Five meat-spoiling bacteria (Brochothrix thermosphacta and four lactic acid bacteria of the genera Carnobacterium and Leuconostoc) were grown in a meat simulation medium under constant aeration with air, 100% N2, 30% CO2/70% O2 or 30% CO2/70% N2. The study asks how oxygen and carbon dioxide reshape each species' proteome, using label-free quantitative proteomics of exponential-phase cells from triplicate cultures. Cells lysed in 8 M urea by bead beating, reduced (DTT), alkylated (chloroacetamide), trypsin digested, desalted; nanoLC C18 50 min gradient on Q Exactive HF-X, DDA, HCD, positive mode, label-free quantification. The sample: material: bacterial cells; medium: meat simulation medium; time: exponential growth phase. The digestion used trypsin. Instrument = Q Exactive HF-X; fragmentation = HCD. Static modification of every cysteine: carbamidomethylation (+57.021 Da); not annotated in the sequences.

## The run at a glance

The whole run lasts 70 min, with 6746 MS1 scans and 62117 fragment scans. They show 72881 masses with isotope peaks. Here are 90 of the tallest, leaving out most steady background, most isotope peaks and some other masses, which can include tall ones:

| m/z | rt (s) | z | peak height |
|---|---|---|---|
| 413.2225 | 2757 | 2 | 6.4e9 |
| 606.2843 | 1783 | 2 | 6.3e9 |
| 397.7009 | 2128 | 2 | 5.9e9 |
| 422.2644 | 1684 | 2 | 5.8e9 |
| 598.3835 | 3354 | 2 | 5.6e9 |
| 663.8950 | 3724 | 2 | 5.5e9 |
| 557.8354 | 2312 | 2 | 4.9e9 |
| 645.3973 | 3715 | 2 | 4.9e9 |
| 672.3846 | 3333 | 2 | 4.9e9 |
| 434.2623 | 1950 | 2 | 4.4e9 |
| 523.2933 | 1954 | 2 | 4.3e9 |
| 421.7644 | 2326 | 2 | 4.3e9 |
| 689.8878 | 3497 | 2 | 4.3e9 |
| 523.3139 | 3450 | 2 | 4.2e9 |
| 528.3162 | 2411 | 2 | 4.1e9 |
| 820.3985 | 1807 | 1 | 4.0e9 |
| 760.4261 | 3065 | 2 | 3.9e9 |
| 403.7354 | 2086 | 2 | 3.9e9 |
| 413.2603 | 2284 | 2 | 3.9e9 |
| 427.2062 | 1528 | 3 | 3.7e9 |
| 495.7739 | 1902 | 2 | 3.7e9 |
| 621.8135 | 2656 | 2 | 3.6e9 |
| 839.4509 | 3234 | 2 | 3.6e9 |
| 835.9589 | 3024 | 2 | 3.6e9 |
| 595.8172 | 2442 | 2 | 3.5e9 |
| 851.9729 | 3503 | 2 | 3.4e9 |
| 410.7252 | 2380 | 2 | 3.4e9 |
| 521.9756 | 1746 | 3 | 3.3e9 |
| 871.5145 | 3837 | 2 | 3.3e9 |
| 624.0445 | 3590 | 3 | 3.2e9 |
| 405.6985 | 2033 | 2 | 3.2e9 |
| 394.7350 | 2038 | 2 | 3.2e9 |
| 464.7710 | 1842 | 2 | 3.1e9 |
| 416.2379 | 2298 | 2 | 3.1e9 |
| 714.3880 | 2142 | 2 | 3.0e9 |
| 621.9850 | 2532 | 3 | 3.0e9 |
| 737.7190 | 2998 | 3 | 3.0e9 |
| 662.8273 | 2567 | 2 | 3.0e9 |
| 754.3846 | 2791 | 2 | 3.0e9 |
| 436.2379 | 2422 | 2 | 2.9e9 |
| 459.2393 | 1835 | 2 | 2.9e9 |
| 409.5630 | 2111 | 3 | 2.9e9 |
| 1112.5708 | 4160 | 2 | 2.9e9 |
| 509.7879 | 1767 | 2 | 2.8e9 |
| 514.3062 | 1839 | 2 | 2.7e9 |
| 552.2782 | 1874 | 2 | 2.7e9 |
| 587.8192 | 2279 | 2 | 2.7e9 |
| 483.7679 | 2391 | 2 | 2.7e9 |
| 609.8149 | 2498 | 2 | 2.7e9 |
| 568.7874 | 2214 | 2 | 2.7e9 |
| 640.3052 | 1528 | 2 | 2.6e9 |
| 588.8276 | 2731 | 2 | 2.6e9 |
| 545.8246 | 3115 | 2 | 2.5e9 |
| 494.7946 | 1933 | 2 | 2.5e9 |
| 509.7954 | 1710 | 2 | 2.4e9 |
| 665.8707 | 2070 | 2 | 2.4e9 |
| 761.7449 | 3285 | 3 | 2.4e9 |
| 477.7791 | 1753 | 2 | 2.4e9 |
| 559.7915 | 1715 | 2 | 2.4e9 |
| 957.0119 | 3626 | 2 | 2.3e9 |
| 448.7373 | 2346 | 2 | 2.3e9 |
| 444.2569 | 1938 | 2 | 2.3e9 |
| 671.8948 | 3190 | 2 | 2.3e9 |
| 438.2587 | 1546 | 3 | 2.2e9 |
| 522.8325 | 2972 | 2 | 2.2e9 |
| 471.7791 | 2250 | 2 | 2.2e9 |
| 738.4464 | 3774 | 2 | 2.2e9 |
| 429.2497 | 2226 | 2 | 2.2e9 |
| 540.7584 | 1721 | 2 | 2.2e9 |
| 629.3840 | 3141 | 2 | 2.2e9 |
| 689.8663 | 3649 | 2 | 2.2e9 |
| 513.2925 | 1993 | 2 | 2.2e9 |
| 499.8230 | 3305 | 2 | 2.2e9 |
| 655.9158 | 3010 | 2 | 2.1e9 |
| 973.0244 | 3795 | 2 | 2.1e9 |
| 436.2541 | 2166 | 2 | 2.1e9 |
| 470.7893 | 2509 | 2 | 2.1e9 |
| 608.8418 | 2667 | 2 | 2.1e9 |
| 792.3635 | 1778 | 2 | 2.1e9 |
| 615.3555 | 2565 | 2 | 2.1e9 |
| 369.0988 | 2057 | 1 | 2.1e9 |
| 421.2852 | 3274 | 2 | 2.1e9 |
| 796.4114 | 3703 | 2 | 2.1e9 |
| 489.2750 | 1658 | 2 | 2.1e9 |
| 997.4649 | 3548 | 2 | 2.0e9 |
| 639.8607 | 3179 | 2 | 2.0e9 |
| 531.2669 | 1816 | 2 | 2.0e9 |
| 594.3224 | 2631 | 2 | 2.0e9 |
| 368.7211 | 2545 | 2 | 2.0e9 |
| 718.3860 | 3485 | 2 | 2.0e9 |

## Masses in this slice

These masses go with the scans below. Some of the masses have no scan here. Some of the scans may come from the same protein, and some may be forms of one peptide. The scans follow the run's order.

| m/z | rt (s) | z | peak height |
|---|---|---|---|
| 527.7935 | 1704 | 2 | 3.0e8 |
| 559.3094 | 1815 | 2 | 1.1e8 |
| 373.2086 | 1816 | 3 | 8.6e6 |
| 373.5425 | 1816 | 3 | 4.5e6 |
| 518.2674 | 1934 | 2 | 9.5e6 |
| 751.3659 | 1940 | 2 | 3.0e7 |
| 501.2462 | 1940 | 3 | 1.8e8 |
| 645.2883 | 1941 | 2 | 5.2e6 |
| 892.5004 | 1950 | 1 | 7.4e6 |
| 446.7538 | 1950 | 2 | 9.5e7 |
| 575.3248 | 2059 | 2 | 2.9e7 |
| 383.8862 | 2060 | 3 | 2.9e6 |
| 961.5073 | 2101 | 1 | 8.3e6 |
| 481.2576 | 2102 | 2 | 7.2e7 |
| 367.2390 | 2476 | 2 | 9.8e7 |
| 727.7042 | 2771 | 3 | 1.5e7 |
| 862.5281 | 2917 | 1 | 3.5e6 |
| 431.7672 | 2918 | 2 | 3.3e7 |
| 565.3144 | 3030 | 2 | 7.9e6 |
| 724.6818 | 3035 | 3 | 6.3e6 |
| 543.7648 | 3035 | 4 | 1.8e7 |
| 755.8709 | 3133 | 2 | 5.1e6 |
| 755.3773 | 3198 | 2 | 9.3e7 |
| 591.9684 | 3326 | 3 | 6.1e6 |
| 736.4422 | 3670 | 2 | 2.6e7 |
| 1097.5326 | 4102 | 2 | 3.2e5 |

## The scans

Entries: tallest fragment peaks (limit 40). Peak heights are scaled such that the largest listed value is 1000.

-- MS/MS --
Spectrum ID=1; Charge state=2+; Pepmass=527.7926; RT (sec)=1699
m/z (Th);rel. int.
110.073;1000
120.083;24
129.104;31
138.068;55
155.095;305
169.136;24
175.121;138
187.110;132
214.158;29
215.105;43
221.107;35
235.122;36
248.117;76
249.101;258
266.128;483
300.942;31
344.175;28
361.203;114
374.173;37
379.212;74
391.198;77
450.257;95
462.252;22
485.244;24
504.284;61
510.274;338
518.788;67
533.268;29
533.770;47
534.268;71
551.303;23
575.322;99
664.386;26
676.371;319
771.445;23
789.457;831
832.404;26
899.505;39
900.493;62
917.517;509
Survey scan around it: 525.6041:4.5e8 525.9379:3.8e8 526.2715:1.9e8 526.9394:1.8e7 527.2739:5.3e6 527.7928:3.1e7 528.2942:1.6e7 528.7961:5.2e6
Identified fragments: 175.121 [y1+] | 391.198 [y3+] | 504.284 [y4+] | 575.322 [y5+] | 676.371 [y6+] | 789.457 [y7+] | 917.517 [y8+] | 266.128 [b2+] | 379.212 [b3+] | 551.303 [b5+] | 664.386 [b6+] | 374.173 [y3-NH3+] | 771.445 [y7-H2O+] | 899.505 [y8-H2O+] | 900.493 [y8-NH3+] | 450.257 [y8-H2O++] | 248.117 [b2-H2O+] | 249.101 [b2-NH3+] | 361.203 [b3-H2O+] | 462.252 [b4-H2O+] | 534.268 [b5-NH3+] | 518.788 [p-H2O++] | 110.073 [imm H]
First choice: HQLTAISER 99%

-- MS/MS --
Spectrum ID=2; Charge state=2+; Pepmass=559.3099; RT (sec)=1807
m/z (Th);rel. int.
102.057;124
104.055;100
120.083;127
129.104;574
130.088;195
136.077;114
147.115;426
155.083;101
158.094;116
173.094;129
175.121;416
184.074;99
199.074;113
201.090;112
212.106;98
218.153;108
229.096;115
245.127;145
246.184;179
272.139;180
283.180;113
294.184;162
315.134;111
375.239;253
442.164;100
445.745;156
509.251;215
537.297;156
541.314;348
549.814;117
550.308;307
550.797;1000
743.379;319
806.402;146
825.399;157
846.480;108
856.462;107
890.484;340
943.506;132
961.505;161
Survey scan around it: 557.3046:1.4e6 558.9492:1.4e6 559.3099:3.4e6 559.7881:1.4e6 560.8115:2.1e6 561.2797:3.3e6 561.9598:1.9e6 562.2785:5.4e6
Identified fragments: 175.121 [y1+] | 375.239 [y3+] | 846.480 [y7+] | 961.505 [y8+] | 272.139 [b2+] | 743.379 [b6+] | 856.462 [b7+] | 943.506 [b8+] | 158.094 [y1-NH3+] | 245.127 [y2-NH3+] | 550.308 [p-H2O++] | 550.797 [p-NH3++] | 102.057 [imm E]
First choice: RDQTLEISR 99%

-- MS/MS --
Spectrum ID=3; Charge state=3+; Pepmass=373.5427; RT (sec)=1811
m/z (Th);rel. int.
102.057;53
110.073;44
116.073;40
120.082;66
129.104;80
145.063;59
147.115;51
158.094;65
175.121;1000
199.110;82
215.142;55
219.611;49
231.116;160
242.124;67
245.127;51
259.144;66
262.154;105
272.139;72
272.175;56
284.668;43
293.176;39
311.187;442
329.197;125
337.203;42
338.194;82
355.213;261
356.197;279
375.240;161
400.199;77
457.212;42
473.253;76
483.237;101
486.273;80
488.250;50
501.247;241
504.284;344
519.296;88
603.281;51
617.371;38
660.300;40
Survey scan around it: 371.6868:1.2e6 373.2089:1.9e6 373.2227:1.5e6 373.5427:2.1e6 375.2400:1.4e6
Identified fragments: 175.121 [y1+] | 262.154 [y2+] | 375.240 [y3+] | 504.284 [y4+] | 617.371 [y5+] | 272.139 [b2+] | 400.199 [b3+] | 501.247 [b4+] | 158.094 [y1-NH3+] | 245.127 [y2-NH3+] | 486.273 [y4-H2O+] | 483.237 [b4-H2O+] | 242.124 [b4-H2O++] | 473.253 [a4+] | 215.142 [internal TL] | 102.057 [imm E]
First choice: RDQTLEISR isolated at M+1 99%

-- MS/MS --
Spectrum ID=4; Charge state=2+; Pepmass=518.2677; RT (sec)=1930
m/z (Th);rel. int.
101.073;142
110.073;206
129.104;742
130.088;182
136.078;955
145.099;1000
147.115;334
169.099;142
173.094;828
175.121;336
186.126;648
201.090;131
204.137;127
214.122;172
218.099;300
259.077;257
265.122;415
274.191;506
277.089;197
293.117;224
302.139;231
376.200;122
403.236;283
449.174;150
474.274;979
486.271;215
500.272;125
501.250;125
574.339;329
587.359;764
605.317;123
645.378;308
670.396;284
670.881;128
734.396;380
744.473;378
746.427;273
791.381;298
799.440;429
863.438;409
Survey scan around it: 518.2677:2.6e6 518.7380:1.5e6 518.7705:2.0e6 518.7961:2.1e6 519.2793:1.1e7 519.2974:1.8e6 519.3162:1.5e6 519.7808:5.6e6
Identified fragments: 175.121 [y1+] | 274.191 [y2+] | 403.236 [y3+] | 474.274 [y4+] | 587.359 [y5+] | 734.396 [y6+] | 863.438 [y7+] | 173.094 [b2+] | 302.139 [b3+] | 449.174 [b4+] | 670.396 [y6-CH4SO+] | 799.440 [y7-CH4SO+] | 145.099 [a2+] | 486.271 [p-CH4SO++] | 201.090 [internal AE] | 259.077 [internal EM(+15.99)-H2O] | 277.089 [internal EM(+15.99)]
First choice: TAEM(+15.99)IAEVR 99%

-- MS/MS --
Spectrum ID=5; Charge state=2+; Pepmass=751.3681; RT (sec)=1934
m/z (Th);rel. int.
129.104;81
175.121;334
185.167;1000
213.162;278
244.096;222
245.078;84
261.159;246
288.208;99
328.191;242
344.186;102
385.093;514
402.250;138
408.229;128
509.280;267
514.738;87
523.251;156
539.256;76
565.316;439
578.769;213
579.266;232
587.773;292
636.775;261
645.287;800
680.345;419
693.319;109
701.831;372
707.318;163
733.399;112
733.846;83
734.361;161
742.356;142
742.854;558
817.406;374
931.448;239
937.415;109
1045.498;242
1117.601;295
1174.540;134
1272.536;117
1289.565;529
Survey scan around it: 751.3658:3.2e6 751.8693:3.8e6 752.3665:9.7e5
Identified fragments: 175.121 [y1+] | 288.208 [y2+] | 402.250 [y3+] | 565.316 [y4+] | 680.345 [y5+] | 817.406 [y6+] | 931.448 [y7+] | 1045.498 [y8+] | 523.251 [y8++] | 1174.540 [y9+] | 587.773 [y9++] | 1289.565 [y10+] | 645.287 [y10++] | 701.831 [y11++] | 213.162 [b2+] | 328.191 [b3+] | 937.415 [b8+] | 514.738 [y8-NH3++] | 578.769 [y9-H2O++] | 1272.536 [y10-NH3+] | 636.775 [y10-NH3++] | 693.319 [y11-NH3++] | 185.167 [a2+] | 742.356 [p-H2O++] | 742.854 [p-NH3++] | 244.096 [internal EN] | 245.078 [internal DE] | 579.266 [y9-H2O++ 13C]
First choice: VIDENNHDYNLR 99%

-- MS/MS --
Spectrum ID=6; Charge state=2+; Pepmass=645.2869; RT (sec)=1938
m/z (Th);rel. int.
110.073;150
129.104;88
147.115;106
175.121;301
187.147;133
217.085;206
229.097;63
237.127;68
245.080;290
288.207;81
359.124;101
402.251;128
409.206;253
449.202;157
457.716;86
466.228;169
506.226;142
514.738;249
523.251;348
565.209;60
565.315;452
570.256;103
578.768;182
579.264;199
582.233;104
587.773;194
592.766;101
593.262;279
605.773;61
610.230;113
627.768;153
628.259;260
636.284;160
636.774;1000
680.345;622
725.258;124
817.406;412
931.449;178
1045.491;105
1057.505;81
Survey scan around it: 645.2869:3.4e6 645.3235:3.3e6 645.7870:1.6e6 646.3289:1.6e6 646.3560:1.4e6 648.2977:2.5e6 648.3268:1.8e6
Compared with scan 5, this peptide measures about 212.16 Da lighter. The two peak together, so the shorter may have broken off the longer in the ion source. The peaks in common include scan 5's y3+, y4+, y5+, y6+, y7+, y8+, y8++ and y9++. Moved by the same mass: that scan's b8+ to 725.258 (b6+ here).
Identified fragments: 175.121 [y1+] | 288.207 [y2+] | 402.251 [y3+] | 565.315 [y4+] | 680.345 [y5+] | 817.406 [y6+] | 409.206 [y6++] | 931.449 [y7+] | 466.228 [y7++] | 1045.491 [y8+] | 523.251 [y8++] | 587.773 [y9++] | 245.080 [b2+] | 359.124 [b3+] | 610.230 [b5+] | 725.258 [b6+] | 457.716 [y7-NH3++] | 514.738 [y8-NH3++] | 578.768 [y9-H2O++] | 579.264 [y9-NH3++] | 217.085 [a2+] | 582.233 [a5+] | 636.284 [p-H2O++] | 636.774 [p-NH3++] | 229.097 [internal NN] | 110.073 [imm H]
First choice: DENNHDYNLR 99%

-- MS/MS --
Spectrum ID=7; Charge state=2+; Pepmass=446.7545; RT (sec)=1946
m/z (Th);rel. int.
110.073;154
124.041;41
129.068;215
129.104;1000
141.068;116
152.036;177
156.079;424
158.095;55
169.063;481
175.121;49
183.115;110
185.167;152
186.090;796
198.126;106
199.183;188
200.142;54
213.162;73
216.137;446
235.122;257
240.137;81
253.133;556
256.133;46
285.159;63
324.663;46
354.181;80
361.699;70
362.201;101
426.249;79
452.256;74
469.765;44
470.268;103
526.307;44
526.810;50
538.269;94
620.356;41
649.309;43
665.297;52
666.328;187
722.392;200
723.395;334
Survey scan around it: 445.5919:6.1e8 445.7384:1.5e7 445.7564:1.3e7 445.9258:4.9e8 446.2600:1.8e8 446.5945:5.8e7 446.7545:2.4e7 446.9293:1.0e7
Identified fragments: 175.121 [y1+] | 538.269 [y4+] | 666.328 [y5+] | 158.095 [y1-NH3+] | 324.663 [y5-H2O++] | 199.183 [a2+]
First choice: LIQYAER 90%

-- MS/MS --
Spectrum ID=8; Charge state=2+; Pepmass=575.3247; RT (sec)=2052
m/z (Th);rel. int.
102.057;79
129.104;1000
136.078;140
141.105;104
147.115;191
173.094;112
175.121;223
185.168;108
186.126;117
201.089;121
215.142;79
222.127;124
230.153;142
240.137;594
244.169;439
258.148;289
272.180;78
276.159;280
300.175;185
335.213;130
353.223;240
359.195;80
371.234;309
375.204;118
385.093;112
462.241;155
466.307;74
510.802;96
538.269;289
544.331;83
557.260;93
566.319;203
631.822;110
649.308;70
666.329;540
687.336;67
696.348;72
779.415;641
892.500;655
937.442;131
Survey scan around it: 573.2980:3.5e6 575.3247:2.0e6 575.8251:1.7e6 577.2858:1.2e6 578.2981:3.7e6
Compared with scan 7, the neutral mass is about 257.14 Da heavier. The peaks in common include that scan's y1+, y4+ and y5+.
Identified fragments: 175.121 [y1+] | 375.204 [y3+] | 538.269 [y4+] | 666.329 [y5+] | 779.415 [y6+] | 892.500 [y7+] | 510.802 [y8++] | 258.148 [b2+] | 371.234 [b3+] | 649.308 [y5-NH3+] | 240.137 [b2-H2O+] | 353.223 [b3-H2O+] | 466.307 [b4-H2O+] | 102.057 [a1+] | 230.153 [a2+] | 566.319 [p-H2O++] | 173.094 [internal AE-CO] | 201.089 [internal AE] | 136.078 [imm Y]
First choice: EKLIQYAER 99%

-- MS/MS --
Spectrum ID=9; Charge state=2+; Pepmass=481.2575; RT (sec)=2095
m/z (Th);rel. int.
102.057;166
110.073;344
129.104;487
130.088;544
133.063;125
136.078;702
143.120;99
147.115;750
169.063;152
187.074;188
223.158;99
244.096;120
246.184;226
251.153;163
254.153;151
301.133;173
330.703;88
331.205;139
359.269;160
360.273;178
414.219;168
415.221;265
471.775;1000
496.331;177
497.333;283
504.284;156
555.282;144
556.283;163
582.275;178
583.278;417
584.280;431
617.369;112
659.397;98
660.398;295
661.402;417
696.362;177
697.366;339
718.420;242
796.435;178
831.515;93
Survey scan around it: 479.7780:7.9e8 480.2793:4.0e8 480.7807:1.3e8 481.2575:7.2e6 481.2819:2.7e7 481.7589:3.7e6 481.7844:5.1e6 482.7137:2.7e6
Identified fragments: 504.284 [y4+] | 617.369 [y5+] | 718.420 [y6+] | 244.096 [b2+] | 415.221 [y7-NH3++]
First choice: DQTLEISR 90%

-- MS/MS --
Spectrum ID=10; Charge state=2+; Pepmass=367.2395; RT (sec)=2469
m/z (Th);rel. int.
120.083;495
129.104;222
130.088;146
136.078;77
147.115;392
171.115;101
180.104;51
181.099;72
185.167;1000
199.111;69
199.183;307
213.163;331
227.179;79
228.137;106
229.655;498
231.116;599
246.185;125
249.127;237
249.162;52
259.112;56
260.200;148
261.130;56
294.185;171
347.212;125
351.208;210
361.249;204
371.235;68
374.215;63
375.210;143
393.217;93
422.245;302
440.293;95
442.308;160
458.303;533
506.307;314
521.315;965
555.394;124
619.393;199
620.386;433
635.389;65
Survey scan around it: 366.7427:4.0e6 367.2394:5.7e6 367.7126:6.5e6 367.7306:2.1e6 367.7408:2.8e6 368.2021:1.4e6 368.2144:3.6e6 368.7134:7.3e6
Identified fragments: 147.115 [y1+] | 294.185 [y2+] | 351.208 [y3+] | 422.245 [y4+] | 521.315 [y5+] | 620.386 [y6+] | 213.163 [b2+] | 440.293 [b5+] | 129.104 [y1-H2O+] | 130.088 [y1-NH3+] | 185.167 [a2+] | 171.115 [internal VA] | 228.137 [internal VAG] | 375.210 [internal VAGF] | 120.083 [imm F]
First choice: IVVAGFK 99%

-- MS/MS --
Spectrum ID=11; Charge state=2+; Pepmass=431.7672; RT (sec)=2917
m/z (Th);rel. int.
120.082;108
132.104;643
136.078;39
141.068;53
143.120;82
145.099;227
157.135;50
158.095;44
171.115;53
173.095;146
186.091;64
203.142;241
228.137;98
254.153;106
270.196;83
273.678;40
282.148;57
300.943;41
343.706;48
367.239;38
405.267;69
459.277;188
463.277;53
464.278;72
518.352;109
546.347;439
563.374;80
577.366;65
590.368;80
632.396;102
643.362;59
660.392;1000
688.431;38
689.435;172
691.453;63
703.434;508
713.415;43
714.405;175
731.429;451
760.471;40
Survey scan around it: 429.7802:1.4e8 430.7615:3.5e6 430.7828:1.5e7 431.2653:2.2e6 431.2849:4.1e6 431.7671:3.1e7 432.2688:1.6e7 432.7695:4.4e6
Identified fragments: 132.104 [y1+] | 203.142 [y2+] | 270.196 [b2+] | 546.347 [b4+] | 273.678 [b4++] | 660.392 [b5+] | 731.429 [b6+] | 643.362 [b5-NH3+] | 713.415 [b6-H2O+] | 714.405 [b6-NH3+] | 405.267 [a3+] | 518.352 [a4+] | 632.396 [a5+] | 703.434 [a6+] | 158.095 [internal NA-CO] | 186.091 [internal NA] | 228.137 [internal LN] | 136.078 [imm Y]
First choice: RIYLNAL 95%

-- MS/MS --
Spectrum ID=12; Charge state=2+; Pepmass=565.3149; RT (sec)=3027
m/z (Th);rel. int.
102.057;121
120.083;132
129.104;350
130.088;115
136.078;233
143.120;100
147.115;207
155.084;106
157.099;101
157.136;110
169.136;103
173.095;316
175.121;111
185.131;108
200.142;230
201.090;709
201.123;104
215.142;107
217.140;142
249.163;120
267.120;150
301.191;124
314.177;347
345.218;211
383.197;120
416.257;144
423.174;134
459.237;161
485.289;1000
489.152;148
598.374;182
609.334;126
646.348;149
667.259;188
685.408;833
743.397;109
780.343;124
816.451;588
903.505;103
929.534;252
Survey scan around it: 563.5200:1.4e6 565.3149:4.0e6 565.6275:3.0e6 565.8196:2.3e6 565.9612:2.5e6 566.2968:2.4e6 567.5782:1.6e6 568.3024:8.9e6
Identified fragments: 175.121 [y1+] | 485.289 [y5+] | 598.374 [y6+] | 685.408 [y7+] | 816.451 [y8+] | 929.534 [y9+] | 201.090 [b2+] | 314.177 [b3+] | 173.095 [a2+] | 129.104 [internal GV-CO] | 155.084 [internal PG] | 157.099 [internal GV] | 102.057 [imm E]
First choice: AELMSLPGVGR 99%

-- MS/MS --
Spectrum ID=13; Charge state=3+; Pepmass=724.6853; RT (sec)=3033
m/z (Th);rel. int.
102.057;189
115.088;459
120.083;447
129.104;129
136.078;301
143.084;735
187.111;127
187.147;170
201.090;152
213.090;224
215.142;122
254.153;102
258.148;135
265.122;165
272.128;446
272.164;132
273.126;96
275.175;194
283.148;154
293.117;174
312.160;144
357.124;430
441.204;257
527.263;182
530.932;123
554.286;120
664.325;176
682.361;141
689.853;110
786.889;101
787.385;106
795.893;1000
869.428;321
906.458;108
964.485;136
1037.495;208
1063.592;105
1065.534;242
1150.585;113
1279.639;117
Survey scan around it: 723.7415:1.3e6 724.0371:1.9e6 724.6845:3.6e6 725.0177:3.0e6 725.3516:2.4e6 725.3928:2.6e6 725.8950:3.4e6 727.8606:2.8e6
Identified fragments: 275.175 [y2+] | 527.263 [y4+] | 664.325 [y5+] | 906.458 [y7+] | 1037.495 [y8+] | 1150.585 [y9+] | 1279.639 [y10+] | 689.853 [y11++] | 795.893 [y13++] | 869.428 [y14++] | 143.084 [b2+] | 272.128 [b3+] | 129.104 [y1-H2O+] | 258.148 [y2-NH3+] | 786.889 [y13-H2O++] | 787.385 [y13-NH3++] | 115.088 [a2+] | 201.090 [internal AE] | 213.090 [internal PD] | 265.122 [internal EY-CO] | 293.117 [internal EY] | 312.160 [internal PDV] | 441.204 [internal PDVE] | 554.286 [internal PDVEI] | 102.057 [imm E] | 120.083 [imm F] | 136.078 [imm Y]
First choice: AAEYFPDVEIMELHHDQK 99%

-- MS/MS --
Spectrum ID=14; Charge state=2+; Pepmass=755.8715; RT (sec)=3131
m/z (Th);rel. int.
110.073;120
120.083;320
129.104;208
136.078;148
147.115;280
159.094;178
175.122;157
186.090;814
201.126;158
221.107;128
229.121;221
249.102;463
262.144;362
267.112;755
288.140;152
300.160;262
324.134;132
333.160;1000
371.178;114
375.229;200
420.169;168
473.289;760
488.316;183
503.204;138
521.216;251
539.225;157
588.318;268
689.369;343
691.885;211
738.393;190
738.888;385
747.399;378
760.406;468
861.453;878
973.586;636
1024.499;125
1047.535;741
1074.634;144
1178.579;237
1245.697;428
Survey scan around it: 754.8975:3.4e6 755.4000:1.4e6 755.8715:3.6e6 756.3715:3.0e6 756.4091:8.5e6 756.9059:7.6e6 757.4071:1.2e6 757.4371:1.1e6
Identified fragments: 175.122 [y1+] | 473.289 [y4+] | 588.318 [y5+] | 689.369 [y6+] | 760.406 [y7+] | 861.453 [y8+] | 1047.535 [y9+] | 1178.579 [y10+] | 186.090 [b2+] | 333.160 [b3+] | 288.140 [internal WT] | 300.160 [internal N(+0.98)AL] | 120.083 [imm F] | 159.094 [imm W]
First choice: ANFMWTATN(+0.98)ALNR 95%

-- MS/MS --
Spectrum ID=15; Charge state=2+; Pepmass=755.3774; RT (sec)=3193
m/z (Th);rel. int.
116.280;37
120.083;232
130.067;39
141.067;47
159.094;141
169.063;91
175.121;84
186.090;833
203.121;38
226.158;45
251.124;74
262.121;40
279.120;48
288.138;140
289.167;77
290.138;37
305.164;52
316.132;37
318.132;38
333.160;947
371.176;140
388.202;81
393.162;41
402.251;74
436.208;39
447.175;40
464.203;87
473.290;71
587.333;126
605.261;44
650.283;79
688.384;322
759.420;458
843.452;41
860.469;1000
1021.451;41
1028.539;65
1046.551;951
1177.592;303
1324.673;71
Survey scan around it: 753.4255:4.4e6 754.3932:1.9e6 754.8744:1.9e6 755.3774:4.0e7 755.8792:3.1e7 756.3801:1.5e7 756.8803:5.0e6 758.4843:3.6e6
Relative to scan 14, this peptide measures about 0.99 Da lighter. Recurring here: that scan's b2+, b3+, y1+ and y4+. Moved by the same mass: that scan's y5+ to 587.333, y6+ to 688.384, y7+ to 759.420, y8+ to 860.469, y9+ to 1046.551.
Identified fragments: 175.121 [y1+] | 289.167 [y2+] | 402.251 [y3+] | 473.290 [y4+] | 587.333 [y5+] | 688.384 [y6+] | 759.420 [y7+] | 860.469 [y8+] | 1046.551 [y9+] | 1177.592 [y10+] | 1324.673 [y11+] | 186.090 [b2+] | 333.160 [b3+] | 464.203 [b4+] | 650.283 [b5+] | 1028.539 [y9-H2O+] | 169.063 [b2-NH3+] | 316.132 [b3-NH3+] | 447.175 [b4-NH3+] | 305.164 [a3+] | 436.208 [a4+] | 251.124 [internal FM-CO] | 262.121 [internal NF] | 279.120 [internal FM] | 288.138 [internal WT] | 290.138 [internal MW-CO] | 318.132 [internal MW] | 393.162 [internal NFM] | 120.083 [imm F] | 159.094 [imm W]
First choice: ANFMWTATNALNR 99%

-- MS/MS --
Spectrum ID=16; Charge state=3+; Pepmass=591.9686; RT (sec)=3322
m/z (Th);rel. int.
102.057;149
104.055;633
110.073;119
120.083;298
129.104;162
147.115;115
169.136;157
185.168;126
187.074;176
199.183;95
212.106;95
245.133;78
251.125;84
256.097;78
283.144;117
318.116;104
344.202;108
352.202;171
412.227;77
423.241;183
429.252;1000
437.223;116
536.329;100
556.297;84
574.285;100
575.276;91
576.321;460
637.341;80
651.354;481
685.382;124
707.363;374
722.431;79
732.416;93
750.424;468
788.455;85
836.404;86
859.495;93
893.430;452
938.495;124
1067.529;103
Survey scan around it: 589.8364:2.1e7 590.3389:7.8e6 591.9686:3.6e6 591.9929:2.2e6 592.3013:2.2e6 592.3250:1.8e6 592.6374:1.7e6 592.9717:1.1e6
Identified fragments: 147.115 [y1+] | 429.252 [y4+] | 576.321 [y5+] | 707.363 [y6+] | 836.404 [y7+] | 893.430 [y8+] | 352.202 [b3+] | 423.241 [b4+] | 536.329 [b5+] | 651.354 [b6+] | 750.424 [b7+] | 938.495 [b9+] | 1067.529 [b10+] | 129.104 [y1-H2O+] | 412.227 [y4-NH3+] | 732.416 [b7-H2O+] | 722.431 [a7+] | 187.074 [internal GE] | 212.106 [internal PN] | 245.133 [internal FP] | 283.144 [internal PNA] | 318.116 [internal MGE] | 437.223 [internal HAID] | 102.057 [imm E] | 104.055 [imm M] | 110.073 [imm H] | 120.083 [imm F]
First choice: TIHAIDVMGEMFPNAK 99%

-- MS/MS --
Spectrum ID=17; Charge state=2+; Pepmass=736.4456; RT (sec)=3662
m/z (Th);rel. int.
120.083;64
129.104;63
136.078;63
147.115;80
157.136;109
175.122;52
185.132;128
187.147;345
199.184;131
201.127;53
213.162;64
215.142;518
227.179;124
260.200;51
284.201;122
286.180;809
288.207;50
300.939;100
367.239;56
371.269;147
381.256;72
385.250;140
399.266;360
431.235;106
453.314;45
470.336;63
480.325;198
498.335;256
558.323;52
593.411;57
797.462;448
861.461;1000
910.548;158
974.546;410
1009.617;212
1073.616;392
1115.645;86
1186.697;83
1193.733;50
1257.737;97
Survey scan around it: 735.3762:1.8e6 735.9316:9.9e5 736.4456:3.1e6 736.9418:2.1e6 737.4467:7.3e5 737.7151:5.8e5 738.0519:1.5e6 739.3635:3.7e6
Identified fragments: 175.122 [y1+] | 288.207 [y2+] | 861.461 [y7+] | 431.235 [y7++] | 974.546 [y8+] | 1073.616 [y9+] | 1186.697 [y10+] | 1257.737 [y11+] | 215.142 [b2+] | 286.180 [b3+] | 399.266 [b4+] | 498.335 [b5+] | 797.462 [y7-CH4SO+] | 910.548 [y8-CH4SO+] | 1009.617 [y9-CH4SO+] | 1193.733 [y11-CH4SO+] | 381.256 [b4-H2O+] | 480.325 [b5-H2O+] | 593.411 [b6-H2O+] | 187.147 [a2+] | 371.269 [a4+] | 157.136 [internal LA-CO] | 185.132 [internal LA] | 201.127 [internal SL] | 213.162 [internal IV] | 284.201 [internal AIV]
First choice: TLAIVLPSLM(+15.99)EIR 90%

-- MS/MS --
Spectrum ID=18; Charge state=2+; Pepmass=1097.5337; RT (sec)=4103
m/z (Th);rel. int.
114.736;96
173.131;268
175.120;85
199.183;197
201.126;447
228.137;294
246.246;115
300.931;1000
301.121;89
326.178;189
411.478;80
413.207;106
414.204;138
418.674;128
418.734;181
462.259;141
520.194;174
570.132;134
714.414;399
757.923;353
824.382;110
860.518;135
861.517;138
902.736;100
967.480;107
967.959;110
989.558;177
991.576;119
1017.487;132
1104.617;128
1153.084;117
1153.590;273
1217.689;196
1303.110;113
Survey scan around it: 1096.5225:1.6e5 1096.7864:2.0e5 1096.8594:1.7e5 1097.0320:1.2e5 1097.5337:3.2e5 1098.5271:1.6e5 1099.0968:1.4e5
Identified fragments: no ion series assigned
First choice: unassigned

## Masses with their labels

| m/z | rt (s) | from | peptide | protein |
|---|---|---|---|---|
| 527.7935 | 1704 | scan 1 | HQLTAISER | NADH-dependent alcohol dehydrogenase (A0A2R8A2I1) |
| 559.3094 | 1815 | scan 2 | RDQTLEISR | NADH-dependent alcohol dehydrogenase (A0A2R8A2I1) |
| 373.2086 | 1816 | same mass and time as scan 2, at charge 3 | RDQTLEISR | NADH-dependent alcohol dehydrogenase (A0A2R8A2I1) |
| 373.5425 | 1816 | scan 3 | RDQTLEISR isolated at M+1 | NADH-dependent alcohol dehydrogenase (A0A2R8A2I1) |
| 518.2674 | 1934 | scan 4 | TAEM(+15.99)IAEVR | dapB |
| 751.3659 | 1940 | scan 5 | VIDENNHDYNLR | NADH-dependent alcohol dehydrogenase (A0A2R8A2I1) |
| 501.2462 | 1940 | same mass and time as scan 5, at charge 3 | VIDENNHDYNLR | NADH-dependent alcohol dehydrogenase (A0A2R8A2I1) |
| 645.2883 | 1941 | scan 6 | DENNHDYNLR | NADH-dependent alcohol dehydrogenase (A0A2R8A2I1) |
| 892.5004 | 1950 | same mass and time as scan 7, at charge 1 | LIQYAER | NADH-dependent alcohol dehydrogenase (A0A2R8A2I1) |
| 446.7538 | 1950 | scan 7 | LIQYAER | NADH-dependent alcohol dehydrogenase (A0A2R8A2I1) |
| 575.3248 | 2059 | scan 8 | EKLIQYAER | NADH-dependent alcohol dehydrogenase (A0A2R8A2I1) |
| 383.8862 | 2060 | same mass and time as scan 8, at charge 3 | EKLIQYAER | NADH-dependent alcohol dehydrogenase (A0A2R8A2I1) |
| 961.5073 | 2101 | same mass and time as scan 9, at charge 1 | DQTLEISR | NADH-dependent alcohol dehydrogenase (A0A2R8A2I1) |
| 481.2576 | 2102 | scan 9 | DQTLEISR | NADH-dependent alcohol dehydrogenase (A0A2R8A2I1) |
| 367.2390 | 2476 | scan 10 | IVVAGFK | dapB |
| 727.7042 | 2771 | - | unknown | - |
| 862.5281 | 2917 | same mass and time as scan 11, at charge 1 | RIYLNAL | NADH-dependent alcohol dehydrogenase (A0A2R8A2I1) |
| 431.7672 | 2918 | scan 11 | RIYLNAL | NADH-dependent alcohol dehydrogenase (A0A2R8A2I1) |
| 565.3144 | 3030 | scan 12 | AELMSLPGVGR | nth |
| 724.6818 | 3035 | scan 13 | AAEYFPDVEIMELHHDQK | dapB |
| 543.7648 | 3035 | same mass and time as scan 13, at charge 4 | AAEYFPDVEIMELHHDQK | dapB |
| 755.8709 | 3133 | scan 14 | ANFMWTATN(+0.98)ALNR | NADH-dependent alcohol dehydrogenase (A0A2R8A2I1) |
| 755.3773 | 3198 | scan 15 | ANFMWTATNALNR | NADH-dependent alcohol dehydrogenase (A0A2R8A2I1) |
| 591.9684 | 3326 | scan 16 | TIHAIDVMGEMFPNAK | nth |
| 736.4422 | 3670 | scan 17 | TLAIVLPSLM(+15.99)EIR | NADH-dependent alcohol dehydrogenase (A0A2R8A2I1) |
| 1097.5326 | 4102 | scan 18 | unknown | - |

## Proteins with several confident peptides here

- Scans 1, 2, 3, 5, 6, 7, 8, 9, 11, 14, 15 and 17: 10 peptides of NADH-dependent alcohol dehydrogenase (CKN69_13090, A0A2R8A2I1). These scans cover residues 236-260, 290-302, 308-316 and 369-393 of its 393 residues.
- Scans 4, 10 and 13: 3 peptides of 4-hydroxy-tetrahydrodipicolinate reductase (dapB, A0AAW8RC32). These scans cover residues 4-10, 140-157 and 168-176 of its 263 residues.
- Scans 12 and 16: 2 peptides of Endonuclease III (nth, A0A2R8A118). These scans cover residues 7-22 and 110-120 of its 214 residues.